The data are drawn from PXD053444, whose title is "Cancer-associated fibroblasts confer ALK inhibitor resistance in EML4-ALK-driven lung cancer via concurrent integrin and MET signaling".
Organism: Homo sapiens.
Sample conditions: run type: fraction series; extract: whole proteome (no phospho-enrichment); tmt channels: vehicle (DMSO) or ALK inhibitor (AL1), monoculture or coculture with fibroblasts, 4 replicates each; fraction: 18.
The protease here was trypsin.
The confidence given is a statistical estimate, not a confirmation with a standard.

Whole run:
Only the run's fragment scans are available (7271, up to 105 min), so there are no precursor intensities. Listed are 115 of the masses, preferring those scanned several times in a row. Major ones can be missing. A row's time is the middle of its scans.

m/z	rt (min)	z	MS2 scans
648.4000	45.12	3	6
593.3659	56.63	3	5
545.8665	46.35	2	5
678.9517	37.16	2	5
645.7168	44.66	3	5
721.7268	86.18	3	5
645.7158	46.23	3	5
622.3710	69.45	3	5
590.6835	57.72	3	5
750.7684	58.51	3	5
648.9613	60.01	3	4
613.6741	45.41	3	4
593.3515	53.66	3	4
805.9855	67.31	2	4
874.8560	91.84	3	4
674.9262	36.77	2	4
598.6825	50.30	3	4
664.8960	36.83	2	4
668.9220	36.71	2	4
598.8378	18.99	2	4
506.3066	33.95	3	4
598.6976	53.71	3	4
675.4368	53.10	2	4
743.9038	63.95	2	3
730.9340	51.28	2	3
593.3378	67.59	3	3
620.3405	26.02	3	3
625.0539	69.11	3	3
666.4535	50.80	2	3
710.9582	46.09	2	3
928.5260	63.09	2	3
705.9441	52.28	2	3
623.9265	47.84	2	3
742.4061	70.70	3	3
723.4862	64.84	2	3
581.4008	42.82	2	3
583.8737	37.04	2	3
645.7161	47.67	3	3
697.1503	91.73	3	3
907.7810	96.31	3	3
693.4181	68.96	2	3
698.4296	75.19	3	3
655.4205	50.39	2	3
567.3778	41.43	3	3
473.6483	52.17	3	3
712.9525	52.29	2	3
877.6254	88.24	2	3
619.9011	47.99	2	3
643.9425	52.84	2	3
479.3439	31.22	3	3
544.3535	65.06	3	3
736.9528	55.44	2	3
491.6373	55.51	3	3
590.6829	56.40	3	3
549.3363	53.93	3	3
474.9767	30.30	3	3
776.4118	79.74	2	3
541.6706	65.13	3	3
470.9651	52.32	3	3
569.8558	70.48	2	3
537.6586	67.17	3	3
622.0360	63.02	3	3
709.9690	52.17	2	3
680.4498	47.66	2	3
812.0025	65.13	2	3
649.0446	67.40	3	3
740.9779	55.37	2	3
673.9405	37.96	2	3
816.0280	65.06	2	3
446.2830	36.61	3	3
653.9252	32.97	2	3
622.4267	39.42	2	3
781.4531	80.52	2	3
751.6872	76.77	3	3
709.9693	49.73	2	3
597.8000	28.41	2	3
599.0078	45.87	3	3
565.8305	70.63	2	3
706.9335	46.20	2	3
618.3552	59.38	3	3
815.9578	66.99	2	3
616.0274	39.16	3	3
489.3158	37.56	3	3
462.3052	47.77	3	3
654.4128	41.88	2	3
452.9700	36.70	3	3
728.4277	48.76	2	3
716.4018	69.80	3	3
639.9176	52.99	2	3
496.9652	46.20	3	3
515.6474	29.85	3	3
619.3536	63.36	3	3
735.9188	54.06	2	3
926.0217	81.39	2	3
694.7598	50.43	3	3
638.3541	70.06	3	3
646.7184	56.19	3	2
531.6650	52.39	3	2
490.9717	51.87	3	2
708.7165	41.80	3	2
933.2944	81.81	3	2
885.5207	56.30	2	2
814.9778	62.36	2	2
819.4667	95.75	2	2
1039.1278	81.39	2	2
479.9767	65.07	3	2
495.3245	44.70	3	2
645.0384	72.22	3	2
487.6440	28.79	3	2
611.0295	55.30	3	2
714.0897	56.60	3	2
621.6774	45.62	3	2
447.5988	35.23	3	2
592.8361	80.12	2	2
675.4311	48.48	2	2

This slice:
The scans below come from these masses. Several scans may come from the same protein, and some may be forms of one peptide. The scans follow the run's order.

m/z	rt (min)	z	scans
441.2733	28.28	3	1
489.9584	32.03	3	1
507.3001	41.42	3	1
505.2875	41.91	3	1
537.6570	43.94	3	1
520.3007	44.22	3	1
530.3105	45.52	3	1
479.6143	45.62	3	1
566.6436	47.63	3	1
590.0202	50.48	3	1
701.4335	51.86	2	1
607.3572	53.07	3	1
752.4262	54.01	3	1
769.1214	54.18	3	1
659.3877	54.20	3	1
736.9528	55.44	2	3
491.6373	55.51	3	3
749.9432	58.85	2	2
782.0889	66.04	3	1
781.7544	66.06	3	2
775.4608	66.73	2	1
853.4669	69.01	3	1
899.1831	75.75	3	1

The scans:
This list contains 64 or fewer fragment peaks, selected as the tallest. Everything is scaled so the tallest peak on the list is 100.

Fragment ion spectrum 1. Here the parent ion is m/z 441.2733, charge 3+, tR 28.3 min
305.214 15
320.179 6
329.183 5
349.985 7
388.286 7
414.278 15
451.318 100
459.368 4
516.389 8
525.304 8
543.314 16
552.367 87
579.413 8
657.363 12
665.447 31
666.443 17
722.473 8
Top hit: [+304.2071]-HSAGLTK[+304.2071]
Probability: 95%
Competing matches: -
Source protein: Polyamine-transporting ATPase 13A3 (ATP13A3, Q9H7F0)
Peak identities: 305.21 (tag ion), 320.18 (b4-H2O 2+), 329.18 (b4 2+), 414.28 (a1), 451.32 (y1), 552.37 (y2), 657.36 (b4), 665.45 (y3), 722.47 (y4)

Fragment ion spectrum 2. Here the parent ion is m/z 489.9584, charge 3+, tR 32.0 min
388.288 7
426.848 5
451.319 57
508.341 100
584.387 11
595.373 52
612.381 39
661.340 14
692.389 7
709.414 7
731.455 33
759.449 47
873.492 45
Top hit: LVTRAAFNSGK[+304.2071]
Probability: 99%
Competing matches: -
Source protein: Glyceraldehyde-3-phosphate dehydrogenase (GAPDH, P04406)
Peak identities: 451.32 (y1), 508.34 (y2), 584.39 (a6), 595.37 (y3), 612.38 (b6), 692.39 (y4-NH3), 709.41 (y4), 731.46 (a7), 759.45 (b7), 873.49 (b8)

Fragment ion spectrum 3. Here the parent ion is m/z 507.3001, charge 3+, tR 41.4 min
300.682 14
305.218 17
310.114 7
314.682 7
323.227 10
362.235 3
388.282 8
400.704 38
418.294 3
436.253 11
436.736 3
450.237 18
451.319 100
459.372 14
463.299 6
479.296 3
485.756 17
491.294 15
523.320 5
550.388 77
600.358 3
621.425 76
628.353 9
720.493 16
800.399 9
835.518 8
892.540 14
Top hit: [+304.2071]-WHGDVAVK[+304.2071]
Probability: 99%
Competing matches: -
Source protein: Serine/threonine-protein kinase A-Raf (ARAF, P10398) (or a close relative)
Peak identities: 310.11 (int HGD), 314.68 (b2 2+), 400.70 (b4 2+), 450.24 (b5 2+), 451.32 (y1), 463.30 (a1), 485.76 (b6 2+), 491.29 (b1), 550.39 (y2), 600.36 (a2), 621.43 (y3), 628.35 (b2), 720.49 (y4), 800.40 (b4), 835.52 (y5), 892.54 (y6)

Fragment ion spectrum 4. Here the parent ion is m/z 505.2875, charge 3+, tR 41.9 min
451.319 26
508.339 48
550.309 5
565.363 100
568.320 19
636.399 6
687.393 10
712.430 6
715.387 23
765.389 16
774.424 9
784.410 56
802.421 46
Top hit: RPVGASFSFGGK[+304.2071]
Probability: 99%
Competing matches: -
Source protein: Protein transport protein Sec31A (SEC31A, O94979)
Peak identities: 451.32 (y1), 508.34 (y2), 550.31 (b6-H2O), 565.36 (y3), 568.32 (b6), 687.39 (a7), 712.43 (y4), 715.39 (b7), 774.42 (a8), 784.41 (b8-H2O), 802.42 (b8)

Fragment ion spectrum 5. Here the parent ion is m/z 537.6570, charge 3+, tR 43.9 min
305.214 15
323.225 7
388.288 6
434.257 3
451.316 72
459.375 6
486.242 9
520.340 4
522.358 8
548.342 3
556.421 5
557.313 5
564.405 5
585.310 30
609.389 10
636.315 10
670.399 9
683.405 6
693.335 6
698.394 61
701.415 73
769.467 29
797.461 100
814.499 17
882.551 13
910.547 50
Top hit: TRNNVLVLYSK[+304.2071]
Probability: 99%
Competing matches: -
Source protein: Protein disulfide-isomerase A5 (PDIA5, Q14554)
Peak identities: 305.21 (tag ion), 451.32 (y1), 486.24 (b4), 520.34 (y2-H2O), 557.31 (a5), 585.31 (b5), 670.40 (a6), 683.41 (y3-H2O), 698.39 (b6), 701.42 (y3), 769.47 (a7), 797.46 (b7), 814.50 (y4), 882.55 (a8), 910.55 (b8)

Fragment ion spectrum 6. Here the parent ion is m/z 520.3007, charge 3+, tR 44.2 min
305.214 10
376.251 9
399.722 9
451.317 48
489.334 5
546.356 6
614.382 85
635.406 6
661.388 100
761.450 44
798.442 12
Top hit: [+304.2071]-AIGDHFYK[+304.2071]
Probability: 99%
Competing matches: -
Source protein: Protein phosphatase 1G (PPM1G, O15355)
Peak identities: 305.21 (tag ion), 376.25 (b1), 399.72 (b5 2+), 451.32 (y1), 489.33 (b2), 546.36 (b3), 614.38 (y2), 661.39 (b4), 761.45 (y3), 798.44 (b5)

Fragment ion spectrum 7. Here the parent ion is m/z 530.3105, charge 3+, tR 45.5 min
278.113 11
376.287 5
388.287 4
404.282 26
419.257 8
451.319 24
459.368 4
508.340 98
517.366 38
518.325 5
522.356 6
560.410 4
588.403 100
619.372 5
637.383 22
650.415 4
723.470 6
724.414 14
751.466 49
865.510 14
Top hit: [+304.2071]-VIAYNSEGK[+304.2071]
Probability: 99%
Competing matches: -
Source protein: Fibronectin type-III domain-containing protein 3A (FNDC3A, Q9Y2H6)
Peak identities: 278.11 (int YN), 376.29 (a1), 404.28 (b1), 451.32 (y1), 508.34 (y2), 517.37 (b2), 560.41 (a3), 588.40 (b3), 619.37 (y3-H2O), 637.38 (y3), 723.47 (a4), 724.41 (y4), 751.47 (b4), 865.51 (b5)

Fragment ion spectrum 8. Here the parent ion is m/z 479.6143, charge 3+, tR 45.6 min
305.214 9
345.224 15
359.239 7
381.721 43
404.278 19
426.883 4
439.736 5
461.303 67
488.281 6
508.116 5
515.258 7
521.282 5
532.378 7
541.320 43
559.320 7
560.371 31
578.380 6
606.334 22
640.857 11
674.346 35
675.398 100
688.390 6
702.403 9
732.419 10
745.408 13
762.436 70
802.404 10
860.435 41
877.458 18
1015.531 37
Top hit: [+304.2071]-VGVN[+0.9840]GFGRIGR
Probability: 99%
Competing matches: -
Source protein: Glyceraldehyde-3-phosphate dehydrogenase (GAPDH, P04406)
Peak identities: 305.21 (tag ion), 345.22 (y3), 381.72 (y7 2+), 404.28 (b1), 461.30 (b2), 532.38 (a3), 541.32 (y5-NH3), 560.37 (b3), 675.40 (b4), 688.39 (y6-NH3), 732.42 (b5), 745.41 (y7-NH3), 762.44 (y7), 860.44 (y8-NH3), 877.46 (y8)

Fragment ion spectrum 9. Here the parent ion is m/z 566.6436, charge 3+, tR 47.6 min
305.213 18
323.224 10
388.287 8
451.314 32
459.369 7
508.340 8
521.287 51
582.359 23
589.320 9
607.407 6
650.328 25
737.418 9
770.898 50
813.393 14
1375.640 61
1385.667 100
Top hit: [+304.2071]-TDEYFRMK[+304.2071]
Probability: 99%
Competing matches: -
Source protein: TBC1 domain family member 15 (TBC1D15, Q8TC07) (or a close relative)
Peak identities: 305.21 (tag ion), 451.31 (y1), 521.29 (b2), 582.36 (y2), 589.32 (y6 2+), 650.33 (b3), 813.39 (b4)

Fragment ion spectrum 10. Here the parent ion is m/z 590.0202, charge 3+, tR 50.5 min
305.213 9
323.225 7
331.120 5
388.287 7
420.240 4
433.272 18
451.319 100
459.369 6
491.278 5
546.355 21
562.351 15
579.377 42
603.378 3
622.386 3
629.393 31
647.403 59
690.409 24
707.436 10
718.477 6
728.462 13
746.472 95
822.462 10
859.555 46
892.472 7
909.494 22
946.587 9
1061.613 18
Top hit: [+304.2071]-QLTVLSDQQK[+304.2071]
Probability: 99%
Competing matches: -
Source protein: Exportin-T (XPOT, O43592)
Peak identities: 305.21 (tag ion), 433.27 (b1), 451.32 (y1), 546.36 (b2), 562.35 (y2-NH3), 579.38 (y2), 629.39 (b3-H2O), 647.40 (b3), 690.41 (y3-NH3), 707.44 (y3), 718.48 (a4), 728.46 (b4-H2O), 746.47 (b4), 822.46 (y4), 859.56 (b5), 892.47 (y5-NH3), 909.49 (y5), 946.59 (b6), 1061.61 (b7)

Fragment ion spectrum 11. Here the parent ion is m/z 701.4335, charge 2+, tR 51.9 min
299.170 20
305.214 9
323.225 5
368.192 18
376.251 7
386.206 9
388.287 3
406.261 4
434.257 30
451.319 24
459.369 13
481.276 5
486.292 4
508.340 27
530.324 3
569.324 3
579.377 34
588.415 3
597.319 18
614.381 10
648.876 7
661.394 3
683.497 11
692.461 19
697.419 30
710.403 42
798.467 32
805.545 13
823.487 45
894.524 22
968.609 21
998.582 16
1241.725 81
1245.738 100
Top hit: [+304.2071]-EYLIAGK[+304.2071]
Probability: 99%
Competing matches: -
Source protein: Metalloproteinase inhibitor 2 (TIMP2, P16035)
Peak identities: 305.21 (tag ion), 406.26 (a1), 434.26 (b1), 451.32 (y1), 508.34 (y2), 569.32 (a2), 579.38 (y3), 597.32 (b2), 692.46 (y4), 710.40 (b3), 805.55 (y5), 823.49 (b4), 894.52 (b5), 968.61 (y6)

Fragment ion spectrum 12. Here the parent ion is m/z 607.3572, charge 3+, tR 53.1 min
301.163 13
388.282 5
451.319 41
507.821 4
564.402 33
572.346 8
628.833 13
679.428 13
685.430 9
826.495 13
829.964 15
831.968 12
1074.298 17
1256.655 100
Top hit: [+304.2071]-RQLYEFDIK[+304.2071]
Probability: 99%
Competing matches: -
Source protein: N-acetylglucosamine-6-sulfatase (GNS, P15586)
Peak identities: 451.32 (y1), 564.40 (y2), 572.35 (b2-NH3), 628.83 (b7 2+), 679.43 (y3), 685.43 (b3-NH3), 826.50 (y4), 1256.66 (b7)

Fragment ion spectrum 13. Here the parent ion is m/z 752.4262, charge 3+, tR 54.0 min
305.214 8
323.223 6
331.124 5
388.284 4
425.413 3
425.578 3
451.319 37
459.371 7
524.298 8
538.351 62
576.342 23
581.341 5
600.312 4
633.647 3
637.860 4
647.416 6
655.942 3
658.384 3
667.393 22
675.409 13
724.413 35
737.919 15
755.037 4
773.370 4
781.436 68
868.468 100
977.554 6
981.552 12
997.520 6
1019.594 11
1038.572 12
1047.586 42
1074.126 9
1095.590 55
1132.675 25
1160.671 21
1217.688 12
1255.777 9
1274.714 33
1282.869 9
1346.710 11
Top hit: [+304.2071]-RDVPGFAIGGLSGGESK[+304.2071]
Probability: 99%
Competing matches: -
Source protein: Queuine tRNA-ribosyltransferase catalytic subunit 1 (QTRT1, Q9BXR0)
Peak identities: 305.21 (tag ion), 331.12 (int SGGE), 451.32 (y1), 524.30 (b7 2+), 538.35 (y2), 576.34 (b2), 637.86 (b10 2+), 647.42 (a3), 658.38 (b3-NH3), 667.39 (y3), 675.41 (b3), 724.41 (y4), 737.92 (b12 2+), 781.44 (y5), 868.47 (y6), 981.55 (y7), 1019.59 (a7), 1038.57 (y8), 1047.59 (b7), 1095.59 (y9), 1132.68 (a8), 1160.67 (b8), 1217.69 (b9), 1274.71 (b10)

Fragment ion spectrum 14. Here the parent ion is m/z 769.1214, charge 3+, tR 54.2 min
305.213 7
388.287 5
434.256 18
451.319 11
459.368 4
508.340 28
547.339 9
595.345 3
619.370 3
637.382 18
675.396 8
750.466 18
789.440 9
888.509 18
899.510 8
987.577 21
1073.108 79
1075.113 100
Top hit: [+304.2071]-ELQNVVGRNQLLEGK[+304.2071]
Probability: 99%
Competing matches: -
Source protein: FYVE and coiled-coil domain-containing protein 1 (FYCO1, Q9BQS8)
Peak identities: 305.21 (tag ion), 434.26 (b1), 451.32 (y1), 508.34 (y2), 547.34 (b2), 619.37 (y3-H2O), 637.38 (y3), 675.40 (b3), 750.47 (y4), 789.44 (b4), 888.51 (b5), 899.51 (b13 2+), 987.58 (b6)

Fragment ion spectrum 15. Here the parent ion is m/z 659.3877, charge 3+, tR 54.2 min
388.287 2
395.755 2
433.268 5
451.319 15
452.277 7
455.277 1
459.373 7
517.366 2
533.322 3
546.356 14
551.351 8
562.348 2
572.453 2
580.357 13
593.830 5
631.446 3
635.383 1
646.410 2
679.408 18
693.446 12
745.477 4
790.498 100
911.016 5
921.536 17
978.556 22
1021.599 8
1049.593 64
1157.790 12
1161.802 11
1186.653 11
Top hit: [+304.2071]-FVQLEGAHPLEK[+304.2071]
Probability: 99%
Competing matches: -
Source protein: Nucleolar complex protein 4 homolog (NOC4L, Q9BVI4)
Peak identities: 395.76 (y4 2+), 451.32 (y1), 452.28 (b1), 455.28 (y5-H2O 2+), 551.35 (b2), 562.35 (y2-H2O), 580.36 (y2), 593.83 (b8 2+), 679.41 (b3), 693.45 (y3), 790.50 (y4), 921.54 (b5), 978.56 (b6), 1021.60 (a7), 1049.59 (b7), 1186.65 (b8)

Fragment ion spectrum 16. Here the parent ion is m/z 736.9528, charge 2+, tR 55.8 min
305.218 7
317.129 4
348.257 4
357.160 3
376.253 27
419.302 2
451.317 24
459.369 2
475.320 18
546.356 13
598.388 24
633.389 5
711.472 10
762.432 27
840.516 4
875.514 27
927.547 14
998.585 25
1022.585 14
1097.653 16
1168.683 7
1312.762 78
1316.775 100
Top hit: [+304.2071]-AVASEIFK[+304.2071]
Probability: 99%
Competing matches: -
Source protein: Unconventional myosin-Ic (MYO1C, O00159)
Peak identities: 348.26 (a1), 376.25 (b1), 451.32 (y1), 475.32 (b2), 546.36 (b3), 598.39 (y2), 633.39 (b4), 711.47 (y3), 762.43 (b5), 840.52 (y4), 875.51 (b6), 927.55 (y5), 998.59 (y6), 1022.59 (b7), 1097.65 (y7)

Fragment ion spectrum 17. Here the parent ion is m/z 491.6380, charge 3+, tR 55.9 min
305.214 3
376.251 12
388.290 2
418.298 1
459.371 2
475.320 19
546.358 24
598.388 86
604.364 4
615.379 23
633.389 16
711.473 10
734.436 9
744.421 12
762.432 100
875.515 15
The same neutral mass as scan 16, in a different charge state and at about the same time. The peaks in common include scan 16's b1, b2, b3, b4, b5, b6, y2 and y3.
Top hit: [+304.2071]-AVASEIFK[+304.2071]
Probability: 99%
Competing matches: -
Source protein: Unconventional myosin-Ic (MYO1C, O00159)
Peak identities: 305.21 (tag ion), 376.25 (b1), 475.32 (b2), 546.36 (b3), 598.39 (y2), 615.38 (b4-H2O), 633.39 (b4), 711.47 (y3), 734.44 (a5), 744.42 (b5-H2O), 762.43 (b5), 875.52 (b6)

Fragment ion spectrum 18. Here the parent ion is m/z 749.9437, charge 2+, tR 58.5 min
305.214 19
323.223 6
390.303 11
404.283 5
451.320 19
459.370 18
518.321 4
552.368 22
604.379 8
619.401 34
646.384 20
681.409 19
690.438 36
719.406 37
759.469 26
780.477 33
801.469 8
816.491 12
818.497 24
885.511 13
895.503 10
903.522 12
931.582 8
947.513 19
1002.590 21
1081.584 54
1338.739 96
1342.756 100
Top hit: [+304.2071]-IWDVETK[+304.2071]
Probability: 99%
Competing matches: -
Source protein: Gem-associated protein 5 (GEMIN5, Q8TEQ6)
Peak identities: 305.21 (tag ion), 390.30 (a1), 451.32 (y1), 552.37 (y2), 604.38 (b2), 681.41 (y3), 719.41 (b3), 780.48 (y4), 895.50 (y5), 947.51 (b5), 1081.58 (y6)

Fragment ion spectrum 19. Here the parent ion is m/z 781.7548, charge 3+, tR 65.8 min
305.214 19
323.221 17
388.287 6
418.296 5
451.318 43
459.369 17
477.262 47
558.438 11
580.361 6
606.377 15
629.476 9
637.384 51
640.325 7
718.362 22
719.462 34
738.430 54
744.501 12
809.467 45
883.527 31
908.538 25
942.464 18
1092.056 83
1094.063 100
Top hit: [+304.2071]-GDYYRYLAEVATGEK[+304.2071]
Probability: 99%
Competing matches: -
Source protein: 14-3-3 protein gamma (YWHAG, P61981)
Peak identities: 305.21 (tag ion), 451.32 (y1), 477.26 (b2), 580.36 (y2), 637.38 (y3), 640.33 (b3), 718.36 (b9 2+), 738.43 (y4), 809.47 (y5), 908.54 (y6), 942.46 (b5-NH3)

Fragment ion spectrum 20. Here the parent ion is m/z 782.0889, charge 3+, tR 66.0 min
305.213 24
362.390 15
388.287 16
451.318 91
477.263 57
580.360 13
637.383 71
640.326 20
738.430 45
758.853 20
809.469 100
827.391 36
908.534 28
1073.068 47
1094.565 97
Top hit: [+304.2071]-GDYYRYLAEVATGEK[+304.2071] isolated at M+1
Probability: 99%
Competing matches: -
Source protein: 14-3-3 protein gamma (YWHAG, P61981)
Peak identities: 305.21 (tag ion), 451.32 (y1), 477.26 (b2), 580.36 (y2), 637.38 (y3), 640.33 (b3), 738.43 (y4), 809.47 (y5), 908.53 (y6)

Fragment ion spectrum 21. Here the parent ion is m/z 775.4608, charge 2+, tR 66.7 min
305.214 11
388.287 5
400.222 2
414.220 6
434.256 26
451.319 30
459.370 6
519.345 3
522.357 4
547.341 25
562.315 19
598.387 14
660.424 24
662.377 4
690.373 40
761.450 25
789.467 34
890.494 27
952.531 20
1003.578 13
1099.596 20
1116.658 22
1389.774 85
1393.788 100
Top hit: [+304.2071]-ELIEYFK[+304.2071]
Probability: 99%
Competing matches: -
Source protein: Translation initiation factor eIF2B subunit alpha (EIF2B1, Q14232)
Peak identities: 305.21 (tag ion), 434.26 (b1), 451.32 (y1), 519.35 (a2), 547.34 (b2), 598.39 (y2), 660.42 (b3), 761.45 (y3), 789.47 (b4), 890.49 (y4), 952.53 (b5), 1003.58 (y5), 1099.60 (b6), 1116.66 (y6)

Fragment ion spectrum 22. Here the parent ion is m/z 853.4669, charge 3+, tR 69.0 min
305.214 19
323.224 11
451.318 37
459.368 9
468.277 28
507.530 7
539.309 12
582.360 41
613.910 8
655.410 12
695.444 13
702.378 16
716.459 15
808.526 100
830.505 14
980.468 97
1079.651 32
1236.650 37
Top hit: [+304.2071]-YAYYDTERIGVDLIMK[+304.2071]
Probability: 99%
Competing matches: -
Source protein: Eukaryotic translation initiation factor 3 subunit F (EIF3F, O00303)
Peak identities: 305.21 (tag ion), 451.32 (y1), 468.28 (b1), 539.31 (b2), 582.36 (y2), 695.44 (y3), 702.38 (b3), 808.53 (y4), 980.47 (b5), 1079.65 (y7)

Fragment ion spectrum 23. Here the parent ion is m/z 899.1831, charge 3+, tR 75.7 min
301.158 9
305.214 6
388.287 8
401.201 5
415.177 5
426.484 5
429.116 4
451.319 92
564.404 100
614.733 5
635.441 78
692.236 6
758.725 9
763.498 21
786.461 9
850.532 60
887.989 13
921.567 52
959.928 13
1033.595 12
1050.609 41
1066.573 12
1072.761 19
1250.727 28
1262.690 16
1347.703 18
Top hit: [+304.2071]-MRLEGQLEALSLEASQALK[+304.2071]
Probability: 90%
Competing matches: -
Source protein: Golgin subfamily A member 3 (GOLGA3, Q08378)
Peak identities: 305.21 (tag ion), 401.20 (int EALS), 451.32 (y1), 564.40 (y2), 635.44 (y3), 763.50 (y4), 850.53 (y5), 887.99 (b13 2+), 921.57 (y6), 1050.61 (y7), 1066.57 (b17 2+), 1250.73 (y9)

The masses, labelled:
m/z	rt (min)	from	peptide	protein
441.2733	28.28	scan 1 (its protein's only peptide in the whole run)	[+304.2071]-HSAGLTK[+304.2071]	ATP13A3 (rests on one peptide)
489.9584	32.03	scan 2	LVTRAAFNSGK[+304.2071]	GAPDH
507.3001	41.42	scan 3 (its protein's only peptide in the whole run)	[+304.2071]-WHGDVAVK[+304.2071]	ARAF (or a close relative) (rests on one peptide)
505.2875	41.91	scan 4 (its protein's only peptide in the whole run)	RPVGASFSFGGK[+304.2071]	SEC31A (rests on one peptide)
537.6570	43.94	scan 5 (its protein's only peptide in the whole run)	TRNNVLVLYSK[+304.2071]	PDIA5 (rests on one peptide)
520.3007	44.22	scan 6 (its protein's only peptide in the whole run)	[+304.2071]-AIGDHFYK[+304.2071]	PPM1G (rests on one peptide)
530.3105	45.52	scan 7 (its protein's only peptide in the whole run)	[+304.2071]-VIAYNSEGK[+304.2071]	FNDC3A (rests on one peptide)
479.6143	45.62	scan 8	[+304.2071]-VGVN[+0.9840]GFGRIGR	GAPDH
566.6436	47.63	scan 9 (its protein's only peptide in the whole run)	[+304.2071]-TDEYFRMK[+304.2071]	TBC1D15 (or a close relative) (rests on one peptide)
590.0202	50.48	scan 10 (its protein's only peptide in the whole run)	[+304.2071]-QLTVLSDQQK[+304.2071]	XPOT (rests on one peptide)
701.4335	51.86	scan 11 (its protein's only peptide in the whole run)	[+304.2071]-EYLIAGK[+304.2071]	TIMP2 (rests on one peptide)
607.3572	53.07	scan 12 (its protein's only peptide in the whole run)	[+304.2071]-RQLYEFDIK[+304.2071]	GNS (rests on one peptide)
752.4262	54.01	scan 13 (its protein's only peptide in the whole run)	[+304.2071]-RDVPGFAIGGLSGGESK[+304.2071]	QTRT1 (rests on one peptide)
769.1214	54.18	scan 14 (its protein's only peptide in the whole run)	[+304.2071]-ELQNVVGRNQLLEGK[+304.2071]	FYCO1 (rests on one peptide)
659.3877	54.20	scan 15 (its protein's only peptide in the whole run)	[+304.2071]-FVQLEGAHPLEK[+304.2071]	NOC4L (rests on one peptide)
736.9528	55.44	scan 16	[+304.2071]-AVASEIFK[+304.2071]	MYO1C
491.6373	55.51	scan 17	[+304.2071]-AVASEIFK[+304.2071]	MYO1C
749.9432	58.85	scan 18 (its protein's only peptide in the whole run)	[+304.2071]-IWDVETK[+304.2071]	GEMIN5 (rests on one peptide)
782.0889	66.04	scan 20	[+304.2071]-GDYYRYLAEVATGEK[+304.2071] isolated at M+1	YWHAG
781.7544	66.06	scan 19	[+304.2071]-GDYYRYLAEVATGEK[+304.2071]	YWHAG
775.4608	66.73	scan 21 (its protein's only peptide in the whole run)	[+304.2071]-ELIEYFK[+304.2071]	EIF2B1 (rests on one peptide)
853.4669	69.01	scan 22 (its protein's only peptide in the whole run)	[+304.2071]-YAYYDTERIGVDLIMK[+304.2071]	EIF3F (rests on one peptide)
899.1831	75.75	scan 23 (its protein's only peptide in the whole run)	[+304.2071]-MRLEGQLEALSLEASQALK[+304.2071]	GOLGA3 (rests on one peptide)

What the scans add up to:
- Scans 2 and 8: 2 peptides of Glyceraldehyde-3-phosphate dehydrogenase (GAPDH, P04406). These scans cover residues 6-27 of its 335 residues.